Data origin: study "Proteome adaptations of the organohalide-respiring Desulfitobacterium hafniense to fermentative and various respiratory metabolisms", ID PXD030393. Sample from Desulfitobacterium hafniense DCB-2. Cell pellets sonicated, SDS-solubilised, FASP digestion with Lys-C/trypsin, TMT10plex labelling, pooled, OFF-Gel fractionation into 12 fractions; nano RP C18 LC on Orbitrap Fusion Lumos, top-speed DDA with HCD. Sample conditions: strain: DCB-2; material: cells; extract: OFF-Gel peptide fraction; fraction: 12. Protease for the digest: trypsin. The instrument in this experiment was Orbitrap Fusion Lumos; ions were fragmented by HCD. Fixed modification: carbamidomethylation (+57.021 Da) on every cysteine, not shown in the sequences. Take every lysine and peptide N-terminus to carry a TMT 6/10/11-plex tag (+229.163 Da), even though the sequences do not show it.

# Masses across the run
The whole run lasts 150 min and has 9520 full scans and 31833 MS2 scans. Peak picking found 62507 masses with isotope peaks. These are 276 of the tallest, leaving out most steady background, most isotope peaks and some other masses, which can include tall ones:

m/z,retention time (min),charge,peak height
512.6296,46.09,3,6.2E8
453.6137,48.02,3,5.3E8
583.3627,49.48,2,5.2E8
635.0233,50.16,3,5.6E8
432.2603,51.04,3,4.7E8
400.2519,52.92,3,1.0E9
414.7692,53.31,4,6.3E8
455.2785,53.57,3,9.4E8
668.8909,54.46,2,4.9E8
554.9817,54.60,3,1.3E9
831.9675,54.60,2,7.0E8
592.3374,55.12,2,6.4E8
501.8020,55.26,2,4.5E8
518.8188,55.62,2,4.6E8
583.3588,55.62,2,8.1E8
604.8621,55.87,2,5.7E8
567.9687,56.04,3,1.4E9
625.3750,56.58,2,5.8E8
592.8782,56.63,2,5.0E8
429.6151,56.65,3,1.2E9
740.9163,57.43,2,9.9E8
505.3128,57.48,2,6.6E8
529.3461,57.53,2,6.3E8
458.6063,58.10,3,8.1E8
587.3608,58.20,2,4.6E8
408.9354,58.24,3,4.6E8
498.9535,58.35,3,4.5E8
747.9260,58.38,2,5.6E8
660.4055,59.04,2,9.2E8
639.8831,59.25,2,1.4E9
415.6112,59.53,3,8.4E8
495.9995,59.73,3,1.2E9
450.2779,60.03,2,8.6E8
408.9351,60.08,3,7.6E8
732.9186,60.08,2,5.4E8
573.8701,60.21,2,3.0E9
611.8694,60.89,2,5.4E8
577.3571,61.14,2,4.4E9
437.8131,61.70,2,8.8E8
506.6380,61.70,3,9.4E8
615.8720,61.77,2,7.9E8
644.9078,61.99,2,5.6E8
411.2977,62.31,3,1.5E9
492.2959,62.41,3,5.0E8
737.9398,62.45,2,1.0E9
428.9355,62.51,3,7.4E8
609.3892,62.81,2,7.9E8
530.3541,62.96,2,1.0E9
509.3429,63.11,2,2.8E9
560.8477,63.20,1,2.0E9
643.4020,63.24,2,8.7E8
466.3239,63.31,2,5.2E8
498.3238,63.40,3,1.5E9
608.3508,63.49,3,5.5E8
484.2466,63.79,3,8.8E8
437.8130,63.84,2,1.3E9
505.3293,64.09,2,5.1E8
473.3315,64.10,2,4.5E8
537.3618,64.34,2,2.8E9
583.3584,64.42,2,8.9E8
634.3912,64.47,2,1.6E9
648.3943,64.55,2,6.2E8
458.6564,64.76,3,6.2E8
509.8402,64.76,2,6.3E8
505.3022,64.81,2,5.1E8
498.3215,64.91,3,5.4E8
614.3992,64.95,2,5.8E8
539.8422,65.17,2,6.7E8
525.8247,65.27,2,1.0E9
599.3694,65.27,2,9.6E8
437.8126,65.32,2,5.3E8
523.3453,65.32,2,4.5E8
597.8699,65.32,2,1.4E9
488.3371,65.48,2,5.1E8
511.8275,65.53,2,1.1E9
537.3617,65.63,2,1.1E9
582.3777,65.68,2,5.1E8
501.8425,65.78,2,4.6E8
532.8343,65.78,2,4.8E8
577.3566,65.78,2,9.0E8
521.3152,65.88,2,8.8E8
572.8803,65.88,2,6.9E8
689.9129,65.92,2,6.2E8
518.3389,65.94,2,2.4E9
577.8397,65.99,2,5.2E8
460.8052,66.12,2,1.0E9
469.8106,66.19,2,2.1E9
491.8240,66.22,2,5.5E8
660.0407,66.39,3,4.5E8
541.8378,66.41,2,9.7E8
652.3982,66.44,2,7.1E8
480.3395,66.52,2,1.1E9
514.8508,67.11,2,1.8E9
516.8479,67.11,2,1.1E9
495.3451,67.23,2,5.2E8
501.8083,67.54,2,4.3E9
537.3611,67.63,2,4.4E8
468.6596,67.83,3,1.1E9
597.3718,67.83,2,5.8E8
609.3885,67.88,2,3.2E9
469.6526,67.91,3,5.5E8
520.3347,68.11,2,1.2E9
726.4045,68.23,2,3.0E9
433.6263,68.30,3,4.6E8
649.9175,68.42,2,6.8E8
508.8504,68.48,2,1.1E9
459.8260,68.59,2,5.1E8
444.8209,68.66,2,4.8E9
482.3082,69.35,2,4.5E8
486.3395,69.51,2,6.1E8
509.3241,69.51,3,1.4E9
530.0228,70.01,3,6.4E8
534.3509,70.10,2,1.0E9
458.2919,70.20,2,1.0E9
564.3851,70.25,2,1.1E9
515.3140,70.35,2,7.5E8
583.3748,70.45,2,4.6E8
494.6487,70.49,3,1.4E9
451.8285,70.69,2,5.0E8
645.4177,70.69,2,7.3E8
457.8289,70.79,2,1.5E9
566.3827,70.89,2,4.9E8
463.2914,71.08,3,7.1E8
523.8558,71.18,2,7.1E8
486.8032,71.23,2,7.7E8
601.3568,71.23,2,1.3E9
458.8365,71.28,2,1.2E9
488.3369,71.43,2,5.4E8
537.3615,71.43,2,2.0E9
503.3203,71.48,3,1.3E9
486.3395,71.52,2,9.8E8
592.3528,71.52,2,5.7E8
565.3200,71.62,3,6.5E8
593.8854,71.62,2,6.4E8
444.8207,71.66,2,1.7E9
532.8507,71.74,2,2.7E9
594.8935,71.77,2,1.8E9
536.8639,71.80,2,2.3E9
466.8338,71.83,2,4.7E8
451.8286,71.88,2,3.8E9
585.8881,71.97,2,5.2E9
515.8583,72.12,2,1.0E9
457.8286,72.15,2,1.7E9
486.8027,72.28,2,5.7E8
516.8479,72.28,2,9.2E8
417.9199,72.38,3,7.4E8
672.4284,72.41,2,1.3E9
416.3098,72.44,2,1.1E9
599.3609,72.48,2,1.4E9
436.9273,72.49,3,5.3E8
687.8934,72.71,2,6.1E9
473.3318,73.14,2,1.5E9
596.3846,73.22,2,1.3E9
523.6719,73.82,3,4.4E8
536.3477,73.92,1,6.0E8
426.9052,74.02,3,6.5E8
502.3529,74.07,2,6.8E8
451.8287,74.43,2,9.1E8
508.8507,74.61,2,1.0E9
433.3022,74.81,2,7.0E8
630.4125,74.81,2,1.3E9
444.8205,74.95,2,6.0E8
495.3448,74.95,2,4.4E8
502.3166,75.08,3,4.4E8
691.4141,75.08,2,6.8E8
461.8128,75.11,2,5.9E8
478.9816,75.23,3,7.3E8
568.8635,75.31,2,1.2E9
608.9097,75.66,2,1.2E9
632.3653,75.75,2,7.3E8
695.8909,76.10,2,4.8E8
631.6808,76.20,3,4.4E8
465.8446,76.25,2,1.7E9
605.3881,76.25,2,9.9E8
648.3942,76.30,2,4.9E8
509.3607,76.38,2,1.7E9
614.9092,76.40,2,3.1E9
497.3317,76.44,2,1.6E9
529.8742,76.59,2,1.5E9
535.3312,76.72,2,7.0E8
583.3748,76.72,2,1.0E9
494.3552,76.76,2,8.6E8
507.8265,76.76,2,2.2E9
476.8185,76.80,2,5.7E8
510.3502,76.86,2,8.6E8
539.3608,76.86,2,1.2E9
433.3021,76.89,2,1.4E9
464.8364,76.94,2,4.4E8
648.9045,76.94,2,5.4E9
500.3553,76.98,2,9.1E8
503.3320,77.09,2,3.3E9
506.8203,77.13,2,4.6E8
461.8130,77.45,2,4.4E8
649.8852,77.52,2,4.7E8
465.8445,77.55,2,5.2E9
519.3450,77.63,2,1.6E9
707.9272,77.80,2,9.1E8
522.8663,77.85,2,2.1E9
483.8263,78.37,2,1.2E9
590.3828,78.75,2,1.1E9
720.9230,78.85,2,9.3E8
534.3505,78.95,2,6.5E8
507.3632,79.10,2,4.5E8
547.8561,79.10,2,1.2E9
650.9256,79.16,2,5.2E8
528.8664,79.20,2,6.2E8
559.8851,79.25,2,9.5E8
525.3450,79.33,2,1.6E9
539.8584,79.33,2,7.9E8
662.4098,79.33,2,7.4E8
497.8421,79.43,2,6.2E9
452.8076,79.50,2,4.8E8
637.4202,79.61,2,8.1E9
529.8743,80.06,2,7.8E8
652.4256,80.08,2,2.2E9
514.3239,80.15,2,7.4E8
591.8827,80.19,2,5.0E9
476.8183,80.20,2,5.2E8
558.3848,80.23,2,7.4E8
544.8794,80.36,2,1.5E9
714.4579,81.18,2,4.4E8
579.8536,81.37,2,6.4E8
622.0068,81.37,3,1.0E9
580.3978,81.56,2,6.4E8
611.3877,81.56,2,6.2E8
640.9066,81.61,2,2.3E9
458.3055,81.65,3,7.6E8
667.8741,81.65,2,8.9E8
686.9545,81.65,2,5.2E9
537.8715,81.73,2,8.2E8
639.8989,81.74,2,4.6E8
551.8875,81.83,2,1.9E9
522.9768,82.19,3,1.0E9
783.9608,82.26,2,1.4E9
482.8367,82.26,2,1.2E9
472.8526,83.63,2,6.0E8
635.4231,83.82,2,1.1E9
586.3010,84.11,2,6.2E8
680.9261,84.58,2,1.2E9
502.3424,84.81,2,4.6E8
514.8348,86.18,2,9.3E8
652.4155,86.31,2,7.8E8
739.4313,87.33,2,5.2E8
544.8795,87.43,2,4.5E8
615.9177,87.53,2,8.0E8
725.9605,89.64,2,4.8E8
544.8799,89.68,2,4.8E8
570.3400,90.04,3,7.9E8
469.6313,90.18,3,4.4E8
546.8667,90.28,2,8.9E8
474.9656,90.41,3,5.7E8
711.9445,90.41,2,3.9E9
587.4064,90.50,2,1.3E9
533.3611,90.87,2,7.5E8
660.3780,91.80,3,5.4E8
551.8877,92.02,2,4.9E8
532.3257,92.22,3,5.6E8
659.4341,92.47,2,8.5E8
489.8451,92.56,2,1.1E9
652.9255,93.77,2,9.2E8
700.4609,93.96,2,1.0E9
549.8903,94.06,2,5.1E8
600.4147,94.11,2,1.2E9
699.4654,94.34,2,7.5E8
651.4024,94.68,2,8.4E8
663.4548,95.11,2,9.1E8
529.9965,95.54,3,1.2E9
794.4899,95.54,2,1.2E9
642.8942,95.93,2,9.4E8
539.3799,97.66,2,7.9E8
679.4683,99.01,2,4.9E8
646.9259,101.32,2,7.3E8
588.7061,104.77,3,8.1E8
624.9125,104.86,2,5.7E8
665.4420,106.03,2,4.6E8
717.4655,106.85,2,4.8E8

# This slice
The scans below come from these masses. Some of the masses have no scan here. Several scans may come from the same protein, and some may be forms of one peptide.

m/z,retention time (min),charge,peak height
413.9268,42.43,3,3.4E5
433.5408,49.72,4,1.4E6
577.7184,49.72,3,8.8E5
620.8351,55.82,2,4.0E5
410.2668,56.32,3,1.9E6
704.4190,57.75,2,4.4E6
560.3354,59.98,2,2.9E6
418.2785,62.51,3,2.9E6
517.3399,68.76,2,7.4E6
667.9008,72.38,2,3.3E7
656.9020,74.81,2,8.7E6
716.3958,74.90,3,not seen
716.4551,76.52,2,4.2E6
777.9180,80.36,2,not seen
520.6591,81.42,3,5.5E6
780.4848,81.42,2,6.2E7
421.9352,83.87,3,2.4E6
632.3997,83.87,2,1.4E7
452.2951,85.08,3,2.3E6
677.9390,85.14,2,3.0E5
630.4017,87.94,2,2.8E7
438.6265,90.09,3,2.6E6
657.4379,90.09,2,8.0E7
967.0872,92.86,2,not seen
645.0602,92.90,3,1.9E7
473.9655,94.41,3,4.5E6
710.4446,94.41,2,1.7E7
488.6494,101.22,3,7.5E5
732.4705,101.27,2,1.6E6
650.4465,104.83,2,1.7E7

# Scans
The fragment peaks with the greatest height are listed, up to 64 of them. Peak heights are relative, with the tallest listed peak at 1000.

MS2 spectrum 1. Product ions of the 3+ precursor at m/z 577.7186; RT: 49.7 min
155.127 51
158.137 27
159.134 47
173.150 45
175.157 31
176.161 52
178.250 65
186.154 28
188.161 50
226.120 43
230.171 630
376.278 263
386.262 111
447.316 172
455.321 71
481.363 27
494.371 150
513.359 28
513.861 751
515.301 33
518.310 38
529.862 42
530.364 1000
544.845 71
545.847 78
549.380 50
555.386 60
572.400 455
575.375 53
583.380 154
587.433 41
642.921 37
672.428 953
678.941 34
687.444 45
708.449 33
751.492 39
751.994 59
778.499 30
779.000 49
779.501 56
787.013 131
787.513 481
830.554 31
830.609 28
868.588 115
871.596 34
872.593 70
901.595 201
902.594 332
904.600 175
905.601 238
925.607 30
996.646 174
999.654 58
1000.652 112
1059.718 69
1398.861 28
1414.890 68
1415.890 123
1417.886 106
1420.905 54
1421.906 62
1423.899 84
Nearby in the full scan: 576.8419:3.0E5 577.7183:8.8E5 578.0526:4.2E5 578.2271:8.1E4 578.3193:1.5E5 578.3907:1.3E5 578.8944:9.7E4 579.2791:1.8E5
Explained peaks:
y1 376.278
y2 447.316
y3 575.375
y4 672.428
b1 587.433
b3 1059.718
b3^2 530.364
b5^2 642.921
whole tag 230.171
Sequences that fit:
* KKDPQAK 98%

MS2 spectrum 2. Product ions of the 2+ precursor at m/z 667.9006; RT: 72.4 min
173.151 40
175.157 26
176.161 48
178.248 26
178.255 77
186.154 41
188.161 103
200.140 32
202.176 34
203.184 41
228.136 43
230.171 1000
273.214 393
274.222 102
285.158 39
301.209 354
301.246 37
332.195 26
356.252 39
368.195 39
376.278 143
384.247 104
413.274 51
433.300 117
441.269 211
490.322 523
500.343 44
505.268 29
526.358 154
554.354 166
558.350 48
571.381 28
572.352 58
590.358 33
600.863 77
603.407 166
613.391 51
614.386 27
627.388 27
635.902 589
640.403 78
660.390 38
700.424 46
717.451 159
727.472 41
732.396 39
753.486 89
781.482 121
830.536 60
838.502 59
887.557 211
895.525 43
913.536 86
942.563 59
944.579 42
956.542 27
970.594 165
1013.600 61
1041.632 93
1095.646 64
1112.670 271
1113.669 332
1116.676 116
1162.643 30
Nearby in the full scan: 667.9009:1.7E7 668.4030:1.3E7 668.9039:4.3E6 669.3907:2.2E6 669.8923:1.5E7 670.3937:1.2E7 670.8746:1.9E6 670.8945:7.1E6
Explained peaks:
y1 376.278
y2 433.300
y3 490.322
y4 603.407
y5 717.451
y6 830.536
y7 887.557
b1 301.209
b3 505.268
b5 732.396
y5-NH3 700.424
y8-CH4SO 970.594
b2-CH4SO 384.247
b3-CH4SO 441.269
b4-CH4SO 554.354
b6-CH4SO 781.482
b7-CH4SO 838.502
b8-CH4SO 895.525
a1 273.214
precursor-CH4SO^2 635.902
internal IGG 228.136
internal GLN 285.158
whole tag 230.171
Sequences that fit:
* AM(ox)GLNIGGK 99%

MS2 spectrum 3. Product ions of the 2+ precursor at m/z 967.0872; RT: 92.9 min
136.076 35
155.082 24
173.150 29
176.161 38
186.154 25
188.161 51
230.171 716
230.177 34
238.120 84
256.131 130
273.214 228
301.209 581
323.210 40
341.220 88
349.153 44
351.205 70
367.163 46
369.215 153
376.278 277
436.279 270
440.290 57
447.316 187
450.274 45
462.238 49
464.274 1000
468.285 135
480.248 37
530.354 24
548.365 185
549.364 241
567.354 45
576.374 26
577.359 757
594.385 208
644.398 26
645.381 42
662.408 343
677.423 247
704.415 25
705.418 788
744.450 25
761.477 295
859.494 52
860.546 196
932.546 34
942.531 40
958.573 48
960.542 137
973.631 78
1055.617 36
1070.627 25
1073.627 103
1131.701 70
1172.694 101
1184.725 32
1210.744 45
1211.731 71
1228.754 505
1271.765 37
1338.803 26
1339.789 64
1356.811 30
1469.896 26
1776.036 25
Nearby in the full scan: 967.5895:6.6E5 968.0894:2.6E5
Explained peaks:
y1 376.278
y2 447.316
y3 548.365
y4 662.408
y5 761.477
y6 860.546
y7 973.631
y9 1131.701
y10 1228.754
y11 1356.811
y12 1469.896
b1 301.209
b2 464.274
b3 577.359
b4 705.418
b6 859.494
b7 960.542
b8 1073.627
b9 1172.694
b10 1271.765
y3-H2O 530.354
y4-H2O 644.398
y4-NH3 645.381
y5-NH3 744.450
y10-H2O 1210.744
y10-NH3 1211.731
y11-H2O 1338.803
y11-NH3 1339.789
b7-H2O 942.531
b8-H2O 1055.617
a1 273.214
a2 436.279
a3 549.364
a4 677.423
a7 932.546
precursor-NH3^2 958.573
internal PG 155.082
internal PGT-H2O 238.120
internal PGT 256.131
internal PGTI 369.215
internal PGTIV 468.285
internal PGTIVV 567.354
immonium Y 136.076
whole tag 230.171
Sequences that fit:
* AYLQPGTIVVNTAK 99%

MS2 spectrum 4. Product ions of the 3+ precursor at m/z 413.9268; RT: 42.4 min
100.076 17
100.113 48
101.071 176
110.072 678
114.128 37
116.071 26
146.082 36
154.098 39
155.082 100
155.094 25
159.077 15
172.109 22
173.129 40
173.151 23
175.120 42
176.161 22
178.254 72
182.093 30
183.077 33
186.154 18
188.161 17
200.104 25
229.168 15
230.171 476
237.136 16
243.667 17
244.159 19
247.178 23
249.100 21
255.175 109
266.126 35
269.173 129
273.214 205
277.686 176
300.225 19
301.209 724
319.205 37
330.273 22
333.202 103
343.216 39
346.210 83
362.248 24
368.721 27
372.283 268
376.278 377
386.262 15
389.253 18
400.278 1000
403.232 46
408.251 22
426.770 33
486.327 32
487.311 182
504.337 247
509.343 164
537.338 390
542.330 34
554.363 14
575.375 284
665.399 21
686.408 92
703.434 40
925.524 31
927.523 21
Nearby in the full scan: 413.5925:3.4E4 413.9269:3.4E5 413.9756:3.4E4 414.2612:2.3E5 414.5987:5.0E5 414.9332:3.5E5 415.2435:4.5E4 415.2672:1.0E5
Explained peaks:
y1 376.278
y2 504.337
y3 575.375
y4 703.434
b1 301.209
b2 400.278
b3 537.338
b3^2 269.173
b4 665.399
b4^2 333.202
b5^2 368.721
y2-H2O 486.327
y2-NH3 487.311
y2-NH3^2 244.159
y4-NH3 686.408
a1 273.214
a2 372.283
a3 509.343
precursor-NH3^3 408.251
internal QA-CO 172.109
internal QA 200.104
internal VH 237.136
internal HQ 266.126
immonium Q 101.071
immonium H 110.072
whole tag 230.171
Sequences that fit:
* AVHQAQK 99%

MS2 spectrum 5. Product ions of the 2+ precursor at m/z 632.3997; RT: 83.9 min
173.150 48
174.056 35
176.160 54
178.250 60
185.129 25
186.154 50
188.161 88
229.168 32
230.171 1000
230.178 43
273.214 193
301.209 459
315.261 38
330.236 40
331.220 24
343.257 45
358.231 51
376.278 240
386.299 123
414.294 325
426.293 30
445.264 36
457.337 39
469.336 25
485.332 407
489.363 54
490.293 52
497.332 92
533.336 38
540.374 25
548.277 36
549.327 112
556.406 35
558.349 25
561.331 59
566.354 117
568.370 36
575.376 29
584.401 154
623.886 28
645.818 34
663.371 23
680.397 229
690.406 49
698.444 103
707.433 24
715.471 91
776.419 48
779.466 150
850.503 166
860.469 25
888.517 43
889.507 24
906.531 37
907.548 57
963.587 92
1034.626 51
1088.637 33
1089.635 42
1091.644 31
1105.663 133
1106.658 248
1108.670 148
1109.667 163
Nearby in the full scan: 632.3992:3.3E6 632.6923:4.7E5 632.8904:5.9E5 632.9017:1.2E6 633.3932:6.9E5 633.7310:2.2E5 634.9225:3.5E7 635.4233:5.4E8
Explained peaks:
y1 376.278
y2 566.354
y3 680.397
y4 779.466
y5 850.503
y6 963.587
b1 301.209
b2 414.294
b3 485.332
b4 584.401
b5 698.444
b6 888.517
y2-NH3 549.327
y3-NH3 663.371
a1 273.214
a2 386.299
a3 457.337
a4 556.406
precursor-NH3^2 623.886
internal IA 185.129
whole tag 230.171
Sequences that fit:
* AIAVNW(kyn)K 90%

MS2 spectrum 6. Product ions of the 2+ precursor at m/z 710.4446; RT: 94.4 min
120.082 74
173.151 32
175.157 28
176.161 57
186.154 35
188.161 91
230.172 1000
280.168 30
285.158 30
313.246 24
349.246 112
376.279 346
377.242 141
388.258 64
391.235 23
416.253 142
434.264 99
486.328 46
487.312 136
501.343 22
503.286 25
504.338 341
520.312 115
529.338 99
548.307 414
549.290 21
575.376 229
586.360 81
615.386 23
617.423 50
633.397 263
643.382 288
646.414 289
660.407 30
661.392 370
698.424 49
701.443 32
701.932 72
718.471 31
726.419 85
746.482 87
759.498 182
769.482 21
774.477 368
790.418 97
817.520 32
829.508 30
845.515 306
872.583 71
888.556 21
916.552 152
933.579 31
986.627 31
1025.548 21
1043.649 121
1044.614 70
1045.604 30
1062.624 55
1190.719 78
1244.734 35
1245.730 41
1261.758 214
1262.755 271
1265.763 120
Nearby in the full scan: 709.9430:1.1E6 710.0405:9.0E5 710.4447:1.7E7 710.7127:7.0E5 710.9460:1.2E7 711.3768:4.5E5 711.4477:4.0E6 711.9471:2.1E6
Explained peaks:
y1 376.279
y2 504.338
y3 575.376
y4 646.414
y5 759.498
y6 872.583
y7 986.627
y8 1043.649
b1 377.242
b2 434.264
b3 548.307
b4 661.392
b5 774.477
b6 845.515
b7 916.552
b8 1044.614
y2-H2O 486.328
y2-NH3 487.312
b2-H2O 416.253
b4-H2O 643.382
a1 349.246
a3 520.312
a4 633.397
a5 746.482
a6 817.520
a7 888.556
precursor-H2O^2 701.443
precursor-NH3^2 701.932
internal GNL 285.158
immonium F 120.082
whole tag 230.172
Sequences that fit:
* FGNLLAAQK 99%

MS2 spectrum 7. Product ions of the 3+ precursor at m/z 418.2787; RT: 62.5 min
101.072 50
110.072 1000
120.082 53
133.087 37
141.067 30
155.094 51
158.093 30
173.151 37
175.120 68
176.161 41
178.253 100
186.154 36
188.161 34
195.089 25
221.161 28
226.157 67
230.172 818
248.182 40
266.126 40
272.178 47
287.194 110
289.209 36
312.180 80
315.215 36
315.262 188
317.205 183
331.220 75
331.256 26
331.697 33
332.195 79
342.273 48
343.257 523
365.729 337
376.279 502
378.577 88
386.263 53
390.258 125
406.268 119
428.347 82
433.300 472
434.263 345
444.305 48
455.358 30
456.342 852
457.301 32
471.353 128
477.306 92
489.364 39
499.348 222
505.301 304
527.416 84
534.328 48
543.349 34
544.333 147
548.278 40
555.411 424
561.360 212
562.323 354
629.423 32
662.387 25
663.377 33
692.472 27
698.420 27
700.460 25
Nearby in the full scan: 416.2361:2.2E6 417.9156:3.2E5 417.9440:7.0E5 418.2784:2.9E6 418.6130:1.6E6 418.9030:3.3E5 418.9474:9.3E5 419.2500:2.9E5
Explained peaks:
y1 376.279
y2 433.300
y3 561.360
y4 698.420
b1 343.257
b2 456.342
b3 555.411
b4 692.472
y3-H2O 543.349
y3-NH3 544.333
a1 315.262
a2 428.347
a3 527.416
internal HQ 266.126
immonium Q 101.072
immonium H 110.072
whole tag 230.172
Sequences that fit:
* ILVHQGK 75%
* LIVHQGK 20%
I/L variants: identical fragment masses.

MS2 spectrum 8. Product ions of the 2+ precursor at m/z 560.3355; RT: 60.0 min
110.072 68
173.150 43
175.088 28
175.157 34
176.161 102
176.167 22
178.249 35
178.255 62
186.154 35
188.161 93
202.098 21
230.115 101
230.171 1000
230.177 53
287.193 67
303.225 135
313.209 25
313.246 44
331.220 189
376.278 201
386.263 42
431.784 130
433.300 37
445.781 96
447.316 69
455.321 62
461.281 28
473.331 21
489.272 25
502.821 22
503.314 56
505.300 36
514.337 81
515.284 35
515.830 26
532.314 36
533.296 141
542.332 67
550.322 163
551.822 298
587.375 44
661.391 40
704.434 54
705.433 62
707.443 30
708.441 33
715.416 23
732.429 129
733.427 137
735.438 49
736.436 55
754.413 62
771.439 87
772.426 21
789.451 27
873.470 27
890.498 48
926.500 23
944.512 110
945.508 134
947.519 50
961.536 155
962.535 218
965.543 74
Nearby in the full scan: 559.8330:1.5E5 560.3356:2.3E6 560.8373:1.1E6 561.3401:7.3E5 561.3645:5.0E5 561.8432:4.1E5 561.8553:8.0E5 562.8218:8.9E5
Explained peaks: no assignments
Sequences that fit: no peptide assigned

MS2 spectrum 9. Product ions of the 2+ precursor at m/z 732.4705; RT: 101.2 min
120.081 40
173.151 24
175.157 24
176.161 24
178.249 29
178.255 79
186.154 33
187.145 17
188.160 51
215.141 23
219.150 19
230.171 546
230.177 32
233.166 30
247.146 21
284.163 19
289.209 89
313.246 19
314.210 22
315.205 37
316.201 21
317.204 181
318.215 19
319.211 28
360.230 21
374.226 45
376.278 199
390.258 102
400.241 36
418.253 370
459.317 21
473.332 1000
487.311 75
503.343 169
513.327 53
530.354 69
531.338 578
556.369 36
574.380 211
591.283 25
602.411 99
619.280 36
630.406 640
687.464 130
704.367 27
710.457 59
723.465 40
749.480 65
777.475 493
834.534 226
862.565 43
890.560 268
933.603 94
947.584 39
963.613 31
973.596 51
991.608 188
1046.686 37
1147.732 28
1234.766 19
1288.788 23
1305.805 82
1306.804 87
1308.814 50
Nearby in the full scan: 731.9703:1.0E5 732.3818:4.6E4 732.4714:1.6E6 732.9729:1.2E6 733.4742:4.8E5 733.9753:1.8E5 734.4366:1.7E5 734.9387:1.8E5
Explained peaks:
y1 376.278
y2 473.332
y3 574.380
y4 687.464
y5 834.534
y6 933.603
y7 1046.686
y8 1147.732
b1 317.204
b2 418.253
b3 531.338
b4 630.406
b5 777.475
b6 890.560
b7 991.608
y3-H2O 556.369
b2-H2O 400.241
b3-H2O 513.327
b7-H2O 973.596
a1 289.209
a2 390.258
a3 503.343
a4 602.411
a5 749.480
a6 862.565
a7 963.613
precursor-H2O^2 723.465
internal TL-CO 187.145
internal TL 215.141
internal VF-CO 219.150
internal VF 247.146
internal TLV 314.210
internal LVF 360.230
immonium F 120.081
whole tag 230.171
Sequences that fit:
* STLVFLTPK 99%

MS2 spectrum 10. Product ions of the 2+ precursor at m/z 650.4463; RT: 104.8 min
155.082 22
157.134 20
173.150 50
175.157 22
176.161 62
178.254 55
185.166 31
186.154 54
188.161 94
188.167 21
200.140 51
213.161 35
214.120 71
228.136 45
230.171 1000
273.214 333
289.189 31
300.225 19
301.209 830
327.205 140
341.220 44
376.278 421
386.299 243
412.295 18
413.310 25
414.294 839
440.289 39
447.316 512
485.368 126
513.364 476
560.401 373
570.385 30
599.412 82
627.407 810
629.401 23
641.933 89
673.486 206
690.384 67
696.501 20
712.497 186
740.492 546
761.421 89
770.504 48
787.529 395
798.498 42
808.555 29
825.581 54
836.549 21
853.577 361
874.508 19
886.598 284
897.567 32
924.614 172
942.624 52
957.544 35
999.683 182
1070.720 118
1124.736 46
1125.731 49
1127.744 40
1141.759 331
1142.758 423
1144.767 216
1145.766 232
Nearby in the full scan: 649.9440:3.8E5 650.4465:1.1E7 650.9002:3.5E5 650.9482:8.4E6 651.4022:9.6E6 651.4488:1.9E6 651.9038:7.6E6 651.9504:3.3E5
Explained peaks:
y1 376.278
y2 447.316
y3 560.401
y4 673.486
y5 787.529
y6 886.598
y7 999.683
b1 301.209
b2 414.294
b3 513.364
b4 627.407
b5 740.492
b6 853.577
b7 924.614
y5-NH3 770.504
b6-NH3 836.549
a1 273.214
a2 386.299
a3 485.368
a4 599.412
a5 712.497
a6 825.581
precursor-NH3^2 641.933
internal LV-CO 185.166
internal NL-CO 200.140
internal LV 213.161
internal VN 214.120
internal NL 228.136
internal LVN 327.205
internal NLL 341.220
internal LVNL 440.289
whole tag 230.171
Sequences that fit:
* ALVNLLAK 99%

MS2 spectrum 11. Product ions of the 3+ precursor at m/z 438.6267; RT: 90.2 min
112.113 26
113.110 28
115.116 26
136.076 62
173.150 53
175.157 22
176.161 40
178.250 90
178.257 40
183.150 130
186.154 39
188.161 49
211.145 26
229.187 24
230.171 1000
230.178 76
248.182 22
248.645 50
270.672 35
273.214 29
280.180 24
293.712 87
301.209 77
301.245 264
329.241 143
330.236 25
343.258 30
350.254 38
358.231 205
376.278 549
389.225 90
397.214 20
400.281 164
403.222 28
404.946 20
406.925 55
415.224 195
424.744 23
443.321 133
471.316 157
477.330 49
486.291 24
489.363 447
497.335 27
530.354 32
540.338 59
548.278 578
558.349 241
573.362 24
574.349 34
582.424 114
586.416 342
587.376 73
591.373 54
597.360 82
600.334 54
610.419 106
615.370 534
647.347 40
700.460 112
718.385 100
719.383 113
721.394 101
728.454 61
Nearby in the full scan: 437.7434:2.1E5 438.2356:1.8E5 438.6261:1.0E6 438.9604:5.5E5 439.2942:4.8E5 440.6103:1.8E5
Explained peaks:
y1 376.278
y2 489.363
y3 586.416
y3^2 293.712
y4^2 350.254
b1 301.209
b2 358.231
b3 471.316
b4 558.349
b5 615.370
b6 728.454
b4-H2O 540.338
b5-H2O 597.360
a1 273.214
a2 330.236
a3 443.321
a4 530.354
a5 587.376
a6 700.460
internal LP-CO 183.150
internal LP 211.145
whole tag 230.171
Sequences that fit:
* AGISGLPLK 99%

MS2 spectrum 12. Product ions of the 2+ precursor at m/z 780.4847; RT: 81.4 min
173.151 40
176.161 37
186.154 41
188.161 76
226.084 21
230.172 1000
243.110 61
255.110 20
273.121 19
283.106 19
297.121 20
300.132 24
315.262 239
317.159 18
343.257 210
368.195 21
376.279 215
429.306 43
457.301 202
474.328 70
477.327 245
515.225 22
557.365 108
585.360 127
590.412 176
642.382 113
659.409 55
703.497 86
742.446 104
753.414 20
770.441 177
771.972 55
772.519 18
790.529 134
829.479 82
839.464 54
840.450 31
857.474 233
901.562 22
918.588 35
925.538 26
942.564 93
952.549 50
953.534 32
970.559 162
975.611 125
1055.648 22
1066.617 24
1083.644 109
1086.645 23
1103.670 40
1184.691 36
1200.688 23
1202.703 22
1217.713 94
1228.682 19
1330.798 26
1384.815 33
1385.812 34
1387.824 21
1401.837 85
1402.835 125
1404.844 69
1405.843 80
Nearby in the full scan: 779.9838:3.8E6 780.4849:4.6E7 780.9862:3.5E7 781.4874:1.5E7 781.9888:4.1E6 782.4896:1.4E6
Explained peaks:
y1 376.279
y2 477.327
y3 590.412
y4 703.497
y5 790.529
y6 918.588
y7 975.611
y8 1103.670
y9 1217.713
b1 343.257
b2 457.301
b3 585.360
b4 642.382
b5 770.441
b6 857.474
b7 970.559
b8 1083.644
b9 1184.691
y5-H2O 772.519
y6-NH3 901.562
y8-NH3 1086.645
y9-NH3 1200.688
b5-NH3 753.414
b6-H2O 839.464
b6-NH3 840.450
b7-H2O 952.549
b7-NH3 953.534
b8-NH3 1066.617
a1 315.262
a2 429.306
a3 557.365
a5 742.446
a6 829.479
a7 942.564
a8 1055.648
precursor-NH3^2 771.972
internal NQ 243.110
internal GQS-H2O 255.110
internal GQS 273.121
internal NQG 300.132
whole tag 230.172
Sequences that fit:
* INQGQSLLTK 99%

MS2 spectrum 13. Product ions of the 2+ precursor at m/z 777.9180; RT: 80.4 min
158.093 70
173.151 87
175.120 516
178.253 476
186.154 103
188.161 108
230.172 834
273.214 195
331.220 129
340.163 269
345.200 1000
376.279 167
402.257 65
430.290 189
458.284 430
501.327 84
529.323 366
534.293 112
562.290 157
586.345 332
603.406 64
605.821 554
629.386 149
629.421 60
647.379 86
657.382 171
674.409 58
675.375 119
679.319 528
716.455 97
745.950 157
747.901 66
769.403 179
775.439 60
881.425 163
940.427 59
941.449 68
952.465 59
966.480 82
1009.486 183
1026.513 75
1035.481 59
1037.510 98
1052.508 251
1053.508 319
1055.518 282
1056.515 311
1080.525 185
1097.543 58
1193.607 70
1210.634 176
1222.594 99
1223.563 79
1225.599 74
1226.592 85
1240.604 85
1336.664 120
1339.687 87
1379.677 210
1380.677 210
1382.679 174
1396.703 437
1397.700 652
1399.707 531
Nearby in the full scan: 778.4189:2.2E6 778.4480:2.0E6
Explained peaks: no assignments
Sequences that fit: no confident match

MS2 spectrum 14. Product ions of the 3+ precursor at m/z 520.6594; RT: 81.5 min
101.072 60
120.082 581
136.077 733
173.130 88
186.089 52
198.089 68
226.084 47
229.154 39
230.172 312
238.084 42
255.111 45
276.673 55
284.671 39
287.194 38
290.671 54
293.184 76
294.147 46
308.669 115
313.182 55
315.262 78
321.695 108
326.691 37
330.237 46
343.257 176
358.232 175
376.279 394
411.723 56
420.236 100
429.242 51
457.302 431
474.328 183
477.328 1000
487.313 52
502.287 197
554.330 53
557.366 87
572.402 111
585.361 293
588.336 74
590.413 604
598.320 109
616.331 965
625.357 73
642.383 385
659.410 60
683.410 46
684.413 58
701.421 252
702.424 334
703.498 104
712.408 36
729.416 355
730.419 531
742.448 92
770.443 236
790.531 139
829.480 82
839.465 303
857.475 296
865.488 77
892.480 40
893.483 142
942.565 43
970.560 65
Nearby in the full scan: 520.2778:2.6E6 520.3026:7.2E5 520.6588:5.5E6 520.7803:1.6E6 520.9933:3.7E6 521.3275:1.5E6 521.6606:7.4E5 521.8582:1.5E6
The same neutral mass as scan 12, in a different charge state and at about the same time. Recurring here: scan 12's b5, b6, b7, y1, y2, y3, y4 and y5.
Explained peaks:
y1 376.279
y2 477.328
y3 590.413
y4 703.498
y5 790.531
b1 343.257
b2 457.302
b3 585.361
b4 642.383
b5 770.443
b6 857.475
b7 970.560
y3-H2O 572.402
y3-NH3^2 287.194
b4-NH3 625.357
b6-H2O 839.465
a1 315.262
a3 557.366
a5 742.448
a6 829.480
a7 942.565
internal QG 186.089
immonium Q 101.072
whole tag 230.172
Sequences that fit:
* INQGQSLLTK 99%

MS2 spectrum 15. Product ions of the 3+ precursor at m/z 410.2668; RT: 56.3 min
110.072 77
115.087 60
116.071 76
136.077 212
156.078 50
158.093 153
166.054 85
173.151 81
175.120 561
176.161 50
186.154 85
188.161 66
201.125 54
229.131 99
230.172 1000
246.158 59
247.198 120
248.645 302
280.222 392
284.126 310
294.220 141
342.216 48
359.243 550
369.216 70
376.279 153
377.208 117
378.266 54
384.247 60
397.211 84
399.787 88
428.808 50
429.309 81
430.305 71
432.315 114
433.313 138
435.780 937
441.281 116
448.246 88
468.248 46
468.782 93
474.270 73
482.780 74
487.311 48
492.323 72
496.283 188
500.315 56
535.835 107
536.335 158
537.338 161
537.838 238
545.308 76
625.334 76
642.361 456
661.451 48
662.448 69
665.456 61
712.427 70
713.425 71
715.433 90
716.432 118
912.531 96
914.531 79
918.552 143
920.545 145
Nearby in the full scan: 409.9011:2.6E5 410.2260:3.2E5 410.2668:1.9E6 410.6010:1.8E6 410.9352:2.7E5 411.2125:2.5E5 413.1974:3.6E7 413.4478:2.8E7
Explained peaks:
y1 175.120
y2 246.158
y3 359.243
y4 474.270
y5 545.308
y6 642.361
b1^2 294.220
b3^2 378.266
b4^2 435.780
b5^2 492.323
y1-NH3 158.093
y2-NH3 229.131
y3-NH3 342.216
y6-NH3 625.334
internal PAD 284.126
internal PADL 397.211
internal PADLA 468.248
whole tag 230.172
Sequences that fit:
* KPADLAR 99%

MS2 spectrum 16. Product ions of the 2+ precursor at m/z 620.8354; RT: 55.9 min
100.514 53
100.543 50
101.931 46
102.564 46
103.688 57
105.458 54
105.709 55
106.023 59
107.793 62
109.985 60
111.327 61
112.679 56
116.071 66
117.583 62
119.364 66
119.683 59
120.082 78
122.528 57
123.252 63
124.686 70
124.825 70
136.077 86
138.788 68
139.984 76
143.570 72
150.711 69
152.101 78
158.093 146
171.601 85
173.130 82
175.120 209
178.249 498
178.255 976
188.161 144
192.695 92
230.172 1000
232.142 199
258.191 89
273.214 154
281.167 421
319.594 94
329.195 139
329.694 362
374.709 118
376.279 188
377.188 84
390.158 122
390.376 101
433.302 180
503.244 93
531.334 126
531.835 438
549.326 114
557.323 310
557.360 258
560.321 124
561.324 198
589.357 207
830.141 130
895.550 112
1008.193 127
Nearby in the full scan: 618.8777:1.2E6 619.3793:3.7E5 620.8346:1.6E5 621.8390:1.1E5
Explained peaks: no assignments
Sequences that fit: not identified

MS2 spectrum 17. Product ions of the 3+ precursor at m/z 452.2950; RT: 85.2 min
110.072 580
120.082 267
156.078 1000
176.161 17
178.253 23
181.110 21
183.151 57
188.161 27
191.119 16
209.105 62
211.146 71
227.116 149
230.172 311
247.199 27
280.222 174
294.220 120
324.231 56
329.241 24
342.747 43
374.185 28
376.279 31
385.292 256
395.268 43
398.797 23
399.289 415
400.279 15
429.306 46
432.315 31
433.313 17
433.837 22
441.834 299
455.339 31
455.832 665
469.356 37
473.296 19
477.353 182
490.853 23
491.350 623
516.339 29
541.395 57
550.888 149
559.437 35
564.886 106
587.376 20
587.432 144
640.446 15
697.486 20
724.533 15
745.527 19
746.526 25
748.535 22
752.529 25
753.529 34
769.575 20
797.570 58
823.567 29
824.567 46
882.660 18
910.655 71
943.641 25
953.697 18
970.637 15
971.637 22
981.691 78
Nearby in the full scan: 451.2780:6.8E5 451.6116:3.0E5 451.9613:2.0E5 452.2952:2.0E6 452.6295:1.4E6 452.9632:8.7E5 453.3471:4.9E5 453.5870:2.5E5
Explained peaks:
y1 156.078
y2 227.116
y3 374.185
b1 587.432
b1^2 294.220
b2^2 342.747
b3 797.570
b3^2 399.289
b4 910.655
b4^2 455.832
b5 981.691
b5^2 491.350
b6^2 564.886
y2-H2O 209.105
a1 559.437
a3 769.575
a4 882.660
a5 953.697
internal PL-CO 183.151
internal PL 211.146
internal PLL 324.231
internal PLLA 395.268
immonium H 110.072
immonium F 120.082
whole tag 230.172
Sequences that fit:
* KPLLAFAH 99%

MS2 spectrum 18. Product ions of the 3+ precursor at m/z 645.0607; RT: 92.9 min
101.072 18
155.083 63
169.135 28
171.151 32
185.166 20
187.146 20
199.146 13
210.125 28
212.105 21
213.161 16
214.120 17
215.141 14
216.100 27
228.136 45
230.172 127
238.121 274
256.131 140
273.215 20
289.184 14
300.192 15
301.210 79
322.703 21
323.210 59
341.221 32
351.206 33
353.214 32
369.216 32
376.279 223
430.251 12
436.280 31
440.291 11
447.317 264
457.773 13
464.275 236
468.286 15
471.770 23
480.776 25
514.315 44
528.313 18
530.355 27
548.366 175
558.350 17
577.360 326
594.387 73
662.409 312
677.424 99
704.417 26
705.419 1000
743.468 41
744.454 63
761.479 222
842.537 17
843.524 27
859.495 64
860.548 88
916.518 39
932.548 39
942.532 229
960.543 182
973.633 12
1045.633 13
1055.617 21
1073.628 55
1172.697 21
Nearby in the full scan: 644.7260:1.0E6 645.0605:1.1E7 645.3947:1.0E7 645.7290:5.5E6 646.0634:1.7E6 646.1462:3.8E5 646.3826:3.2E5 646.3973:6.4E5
Same neutral mass as scan 3, in a different charge state and at about the same time. The peaks in common include that scan's b9, y1, y2, y3, y4, y5, y6 and y7.
Explained peaks:
y1 376.279
y2 447.317
y3 548.366
y4 662.409
y5 761.479
y6 860.548
y7 973.633
b1 301.210
b2 464.275
b3 577.360
b4 705.419
b6 859.495
b7 960.543
b8 1073.628
b9 1172.697
y3-H2O 530.355
y4-H2O^2 322.703
y5-H2O 743.468
y5-NH3 744.454
y6-H2O 842.537
y6-NH3 843.524
b7-H2O 942.532
b8-H2O 1055.617
a1 273.215
a2 436.280
a4 677.424
a7 932.548
a8 1045.633
internal PG 155.083
internal VV-CO 171.151
internal IV-CO 185.166
internal TI-CO 187.146
internal VV 199.146
internal IV 213.161
internal VN 214.120
internal TI 215.141
internal NT 216.100
internal PGT-H2O 238.121
internal PGT 256.131
internal PGTI 369.216
internal PGTIV 468.286
immonium Q 101.072
whole tag 230.172
Sequences that fit:
* AYLQPGTIVVNTAK 99%

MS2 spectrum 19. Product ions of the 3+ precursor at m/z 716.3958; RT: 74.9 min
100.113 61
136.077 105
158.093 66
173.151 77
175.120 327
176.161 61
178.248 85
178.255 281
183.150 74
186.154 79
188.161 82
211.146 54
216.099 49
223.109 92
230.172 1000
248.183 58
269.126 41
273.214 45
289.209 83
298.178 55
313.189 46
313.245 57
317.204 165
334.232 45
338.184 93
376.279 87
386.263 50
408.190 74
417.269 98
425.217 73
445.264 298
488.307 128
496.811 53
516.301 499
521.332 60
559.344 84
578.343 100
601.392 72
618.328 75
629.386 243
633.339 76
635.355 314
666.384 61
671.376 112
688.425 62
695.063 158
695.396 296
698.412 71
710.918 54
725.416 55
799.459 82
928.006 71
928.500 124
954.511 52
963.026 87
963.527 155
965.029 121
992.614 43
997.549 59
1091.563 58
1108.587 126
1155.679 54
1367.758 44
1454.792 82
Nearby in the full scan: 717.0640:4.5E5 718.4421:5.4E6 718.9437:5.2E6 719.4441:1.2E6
Explained peaks:
y1 175.120
y2 338.184
y3 425.217
y5 635.355
y6 992.614
y6^2 496.811
y7 1155.679
y7^2 578.343
b1 317.204
b2 445.264
b3 516.301
b4 629.386
y1-NH3 158.093
y3-NH3 408.190
y5-NH3 618.328
y9-CH4SO 1367.758
y10-CH4SO 1454.792
b5-H2O 698.412
b6-CH4SO 799.459
b7-CH4SO 928.500
b8-CH4SO 1091.563
a1 289.209
a2 417.269
a3 488.307
a4 601.392
precursor-CH4SO^3 695.063
internal PLS 298.178
internal QAL 313.189
immonium Y 136.077
whole tag 230.172
precursor-CH4SO^3 13C 695.396
Sequences that fit:
* SQALSM(ox)EYKPLSYR 99%

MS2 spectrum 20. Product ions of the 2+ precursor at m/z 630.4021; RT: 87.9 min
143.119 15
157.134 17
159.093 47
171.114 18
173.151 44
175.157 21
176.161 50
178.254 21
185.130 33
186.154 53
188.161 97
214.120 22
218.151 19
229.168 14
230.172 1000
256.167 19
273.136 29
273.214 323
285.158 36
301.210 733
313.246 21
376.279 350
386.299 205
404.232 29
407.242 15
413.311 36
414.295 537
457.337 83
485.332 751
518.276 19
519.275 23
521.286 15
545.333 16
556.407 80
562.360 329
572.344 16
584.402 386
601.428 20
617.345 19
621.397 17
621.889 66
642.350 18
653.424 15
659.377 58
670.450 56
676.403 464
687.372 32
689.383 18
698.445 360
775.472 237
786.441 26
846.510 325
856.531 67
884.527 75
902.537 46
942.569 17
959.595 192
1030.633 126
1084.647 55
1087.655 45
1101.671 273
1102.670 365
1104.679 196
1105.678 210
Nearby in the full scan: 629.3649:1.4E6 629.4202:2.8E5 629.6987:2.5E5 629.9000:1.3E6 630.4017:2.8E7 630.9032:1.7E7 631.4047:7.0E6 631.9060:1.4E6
Relative to scan 5, this peptide measures about 4.00 Da lighter. The peaks in common include scan 5's b1, b2, b3, b4, b5 and y1. Shifted by that mass: scan 5's b6 to 884.527, y2 to 562.360, y3 to 676.403, y4 to 775.472, y5 to 846.510.
Explained peaks:
y1 376.279
y2 562.360
y3 676.403
y4 775.472
y5 846.510
y6 959.595
b1 301.210
b2 414.295
b3 485.332
b4 584.402
b5 698.445
b6 884.527
y2-NH3 545.333
y3-NH3 659.377
y6-NH3 942.569
a1 273.214
a2 386.299
a3 457.337
a4 556.407
a5 670.450
a6 856.531
precursor-H2O^2 621.397
precursor-NH3^2 621.889
internal AV-CO 143.119
internal IA-CO 157.134
internal AV 171.114
internal IA 185.130
internal VN 214.120
internal AVN 285.158
immonium W 159.093
whole tag 230.172
Sequences that fit:
* AIAVNWK 99%

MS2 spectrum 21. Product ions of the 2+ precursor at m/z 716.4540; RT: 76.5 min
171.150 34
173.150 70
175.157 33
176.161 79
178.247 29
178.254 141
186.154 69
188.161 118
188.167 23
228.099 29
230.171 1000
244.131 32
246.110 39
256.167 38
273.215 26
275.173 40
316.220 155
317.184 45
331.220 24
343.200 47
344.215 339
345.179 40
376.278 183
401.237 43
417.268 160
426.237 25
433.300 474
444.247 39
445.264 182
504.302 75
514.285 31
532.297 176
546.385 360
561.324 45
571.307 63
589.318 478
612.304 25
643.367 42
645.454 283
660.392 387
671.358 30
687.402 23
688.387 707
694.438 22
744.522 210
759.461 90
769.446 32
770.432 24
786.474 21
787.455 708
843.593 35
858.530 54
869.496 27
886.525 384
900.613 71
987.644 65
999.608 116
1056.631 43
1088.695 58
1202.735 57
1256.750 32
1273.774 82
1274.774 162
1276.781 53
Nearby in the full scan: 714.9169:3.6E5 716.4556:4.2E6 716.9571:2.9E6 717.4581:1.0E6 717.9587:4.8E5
Explained peaks:
y1 376.278
y2 433.300
y3 546.385
y4 645.454
y5 744.522
y6 843.593
y7 900.613
y8 987.644
y9 1088.695
b1 344.215
b2 445.264
b3 532.297
b4 589.318
b5 688.387
b6 787.455
b7 886.525
b8 999.608
b9 1056.631
b3-H2O 514.285
b4-H2O 571.307
b5-NH3 671.358
b6-H2O 769.446
b6-NH3 770.432
b7-NH3 869.496
a1 316.220
a2 417.268
a3 504.302
a4 561.324
a5 660.392
a6 759.461
a7 858.530
internal TSG-H2O 228.099
internal SGV 244.131
internal TSG 246.110
internal GVV 256.167
internal SGVV 343.200
internal TSGV 345.179
whole tag 230.171
Sequences that fit:
* NTSGVVVIGK 99%

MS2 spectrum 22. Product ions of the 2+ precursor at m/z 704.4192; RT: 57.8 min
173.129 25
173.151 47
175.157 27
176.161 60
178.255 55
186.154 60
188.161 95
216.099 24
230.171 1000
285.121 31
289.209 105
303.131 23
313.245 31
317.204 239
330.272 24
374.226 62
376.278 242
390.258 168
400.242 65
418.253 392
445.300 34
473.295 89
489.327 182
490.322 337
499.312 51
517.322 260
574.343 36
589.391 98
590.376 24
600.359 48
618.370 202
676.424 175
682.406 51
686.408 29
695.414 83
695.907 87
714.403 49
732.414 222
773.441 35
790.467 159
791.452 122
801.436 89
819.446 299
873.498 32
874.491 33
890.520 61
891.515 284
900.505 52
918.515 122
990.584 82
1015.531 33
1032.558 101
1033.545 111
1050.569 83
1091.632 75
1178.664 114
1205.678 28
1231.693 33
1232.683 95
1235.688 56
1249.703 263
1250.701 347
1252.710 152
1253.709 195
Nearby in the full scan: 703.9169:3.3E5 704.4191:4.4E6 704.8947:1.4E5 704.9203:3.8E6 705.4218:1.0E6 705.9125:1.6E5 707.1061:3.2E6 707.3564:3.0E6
Explained peaks:
y1 376.278
y2 490.322
y3 589.391
y4 676.424
y5 790.467
y6 891.515
y7 990.584
y8 1091.632
b1 317.204
b2 418.253
b3 517.322
b4 618.370
b5 732.414
b6 819.446
b7 918.515
b8 1032.558
y2-NH3 473.295
y5-NH3 773.441
y6-H2O 873.498
y6-NH3 874.491
b2-H2O 400.242
b3-H2O 499.312
b4-H2O 600.359
b5-H2O 714.403
b6-H2O 801.436
b7-H2O 900.505
b8-NH3 1015.531
a1 289.209
a2 390.258
a3 489.327
a4 590.376
a6 791.452
a7 890.520
precursor-H2O^2 695.414
precursor-NH3^2 695.907
internal TN 216.099
internal TNS-H2O 285.121
internal TNS 303.131
whole tag 230.171
Sequences that fit:
* STVTNSVNK 99%

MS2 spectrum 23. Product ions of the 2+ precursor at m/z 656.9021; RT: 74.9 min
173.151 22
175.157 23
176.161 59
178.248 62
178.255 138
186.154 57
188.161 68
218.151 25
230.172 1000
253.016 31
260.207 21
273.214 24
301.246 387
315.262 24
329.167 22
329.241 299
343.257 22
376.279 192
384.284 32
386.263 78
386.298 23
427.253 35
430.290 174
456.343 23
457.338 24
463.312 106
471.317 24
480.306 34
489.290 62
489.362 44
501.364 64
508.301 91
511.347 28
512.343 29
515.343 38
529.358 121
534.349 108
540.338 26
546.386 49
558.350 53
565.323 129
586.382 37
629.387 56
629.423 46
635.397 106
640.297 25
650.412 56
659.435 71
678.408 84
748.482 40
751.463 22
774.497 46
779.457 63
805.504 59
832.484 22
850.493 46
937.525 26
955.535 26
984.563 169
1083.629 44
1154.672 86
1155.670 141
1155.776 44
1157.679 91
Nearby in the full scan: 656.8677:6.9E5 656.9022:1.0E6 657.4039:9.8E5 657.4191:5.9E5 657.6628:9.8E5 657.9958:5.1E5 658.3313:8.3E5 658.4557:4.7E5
Explained peaks: no assignments
Sequences that fit: no confident match

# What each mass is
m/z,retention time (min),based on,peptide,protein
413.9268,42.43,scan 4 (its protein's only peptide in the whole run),AVHQAQK,Dhaf_3127 (rests on one peptide)
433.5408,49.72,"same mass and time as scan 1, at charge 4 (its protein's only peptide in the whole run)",KKDPQAK,Stage 0 sporulation protein A homolog (B8FTQ6) (rests on one peptide)
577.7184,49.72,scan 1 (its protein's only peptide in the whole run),KKDPQAK,Stage 0 sporulation protein A homolog (B8FTQ6) (rests on one peptide)
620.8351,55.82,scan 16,not assigned,-
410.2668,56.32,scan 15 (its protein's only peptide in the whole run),KPADLAR,"Dipicolinic acid synthetase, A subunit (B8FQZ2) (rests on one peptide)"
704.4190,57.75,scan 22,STVTNSVNK,"Transcriptional regulator, MarR family (B8FPX9)"
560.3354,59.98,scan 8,not assigned,-
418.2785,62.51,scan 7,ILVHQGK (I or L uncertain),Ferredoxin (B8FXL8)
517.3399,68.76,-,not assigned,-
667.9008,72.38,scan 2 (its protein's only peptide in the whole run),AM(ox)GLNIGGK,Hut operon positive regulatory protein (B8FPI2) (rests on one peptide)
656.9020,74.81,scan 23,not assigned,-
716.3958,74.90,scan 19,SQALSM(ox)EYKPLSYR,Ferredoxin (B8FXL8)
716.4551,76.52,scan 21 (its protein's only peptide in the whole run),NTSGVVVIGK,Pseudouridine synthase (B8FTI5) (rests on one peptide)
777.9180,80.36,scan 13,not assigned,-
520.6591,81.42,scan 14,INQGQSLLTK,4Fe-4S ferredoxin iron-sulfur binding domain protein (B8FTM0)
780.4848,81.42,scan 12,INQGQSLLTK,4Fe-4S ferredoxin iron-sulfur binding domain protein (B8FTM0)
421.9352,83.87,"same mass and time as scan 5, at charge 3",AIAVNW(kyn)K,4Fe-4S ferredoxin iron-sulfur binding domain protein (B8FTM0)
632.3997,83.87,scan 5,AIAVNW(kyn)K,4Fe-4S ferredoxin iron-sulfur binding domain protein (B8FTM0)
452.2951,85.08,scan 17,KPLLAFAH,ATP-dependent DNA helicase (B8FP41)
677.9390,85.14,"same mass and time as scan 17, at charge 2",KPLLAFAH,ATP-dependent DNA helicase (B8FP41)
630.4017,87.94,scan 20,AIAVNWK,4Fe-4S ferredoxin iron-sulfur binding domain protein (B8FTM0)
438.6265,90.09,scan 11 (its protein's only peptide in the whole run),AGISGLPLK,Uncharacterized protein (B8FV09) (rests on one peptide)
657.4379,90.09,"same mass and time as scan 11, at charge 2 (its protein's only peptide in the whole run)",AGISGLPLK,Uncharacterized protein (B8FV09) (rests on one peptide)
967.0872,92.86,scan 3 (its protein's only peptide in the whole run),AYLQPGTIVVNTAK,gpsA (rests on one peptide)
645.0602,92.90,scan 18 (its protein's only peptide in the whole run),AYLQPGTIVVNTAK,gpsA (rests on one peptide)
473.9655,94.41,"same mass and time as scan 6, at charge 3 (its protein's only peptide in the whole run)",FGNLLAAQK,Aluminium resistance family protein (B8FWD7) (rests on one peptide)
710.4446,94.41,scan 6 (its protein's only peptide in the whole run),FGNLLAAQK,Aluminium resistance family protein (B8FWD7) (rests on one peptide)
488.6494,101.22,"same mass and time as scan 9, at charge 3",STLVFLTPK,"Transcriptional regulator, MarR family (B8FPX9)"
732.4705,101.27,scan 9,STLVFLTPK,"Transcriptional regulator, MarR family (B8FPX9)"
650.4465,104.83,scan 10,ALVNLLAK,ATP-dependent DNA helicase (B8FP41)

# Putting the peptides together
- Scans 5, 12, 14 and 20: 2 peptides of 4Fe-4S ferredoxin iron-sulfur binding domain protein (Dhaf_4103, B8FTM0). These scans cover residues 12-21 and 237-243 of its 367 residues.
- Scans 7 and 19: 2 peptides of Ferredoxin (Dhaf_4618, B8FXL8). These scans cover residues 282-295 and 301-307 of its 310 residues.
- Scans 9 and 22: 2 peptides of Transcriptional regulator, MarR family (Dhaf_1747, B8FPX9). These scans cover residues 67-75 and 93-101 of its 144 residues.
- Scans 10 and 17: 2 peptides of ATP-dependent DNA helicase (Dhaf_1514, B8FP41). These scans cover residues 229-236 and 455-462 of its 755 residues.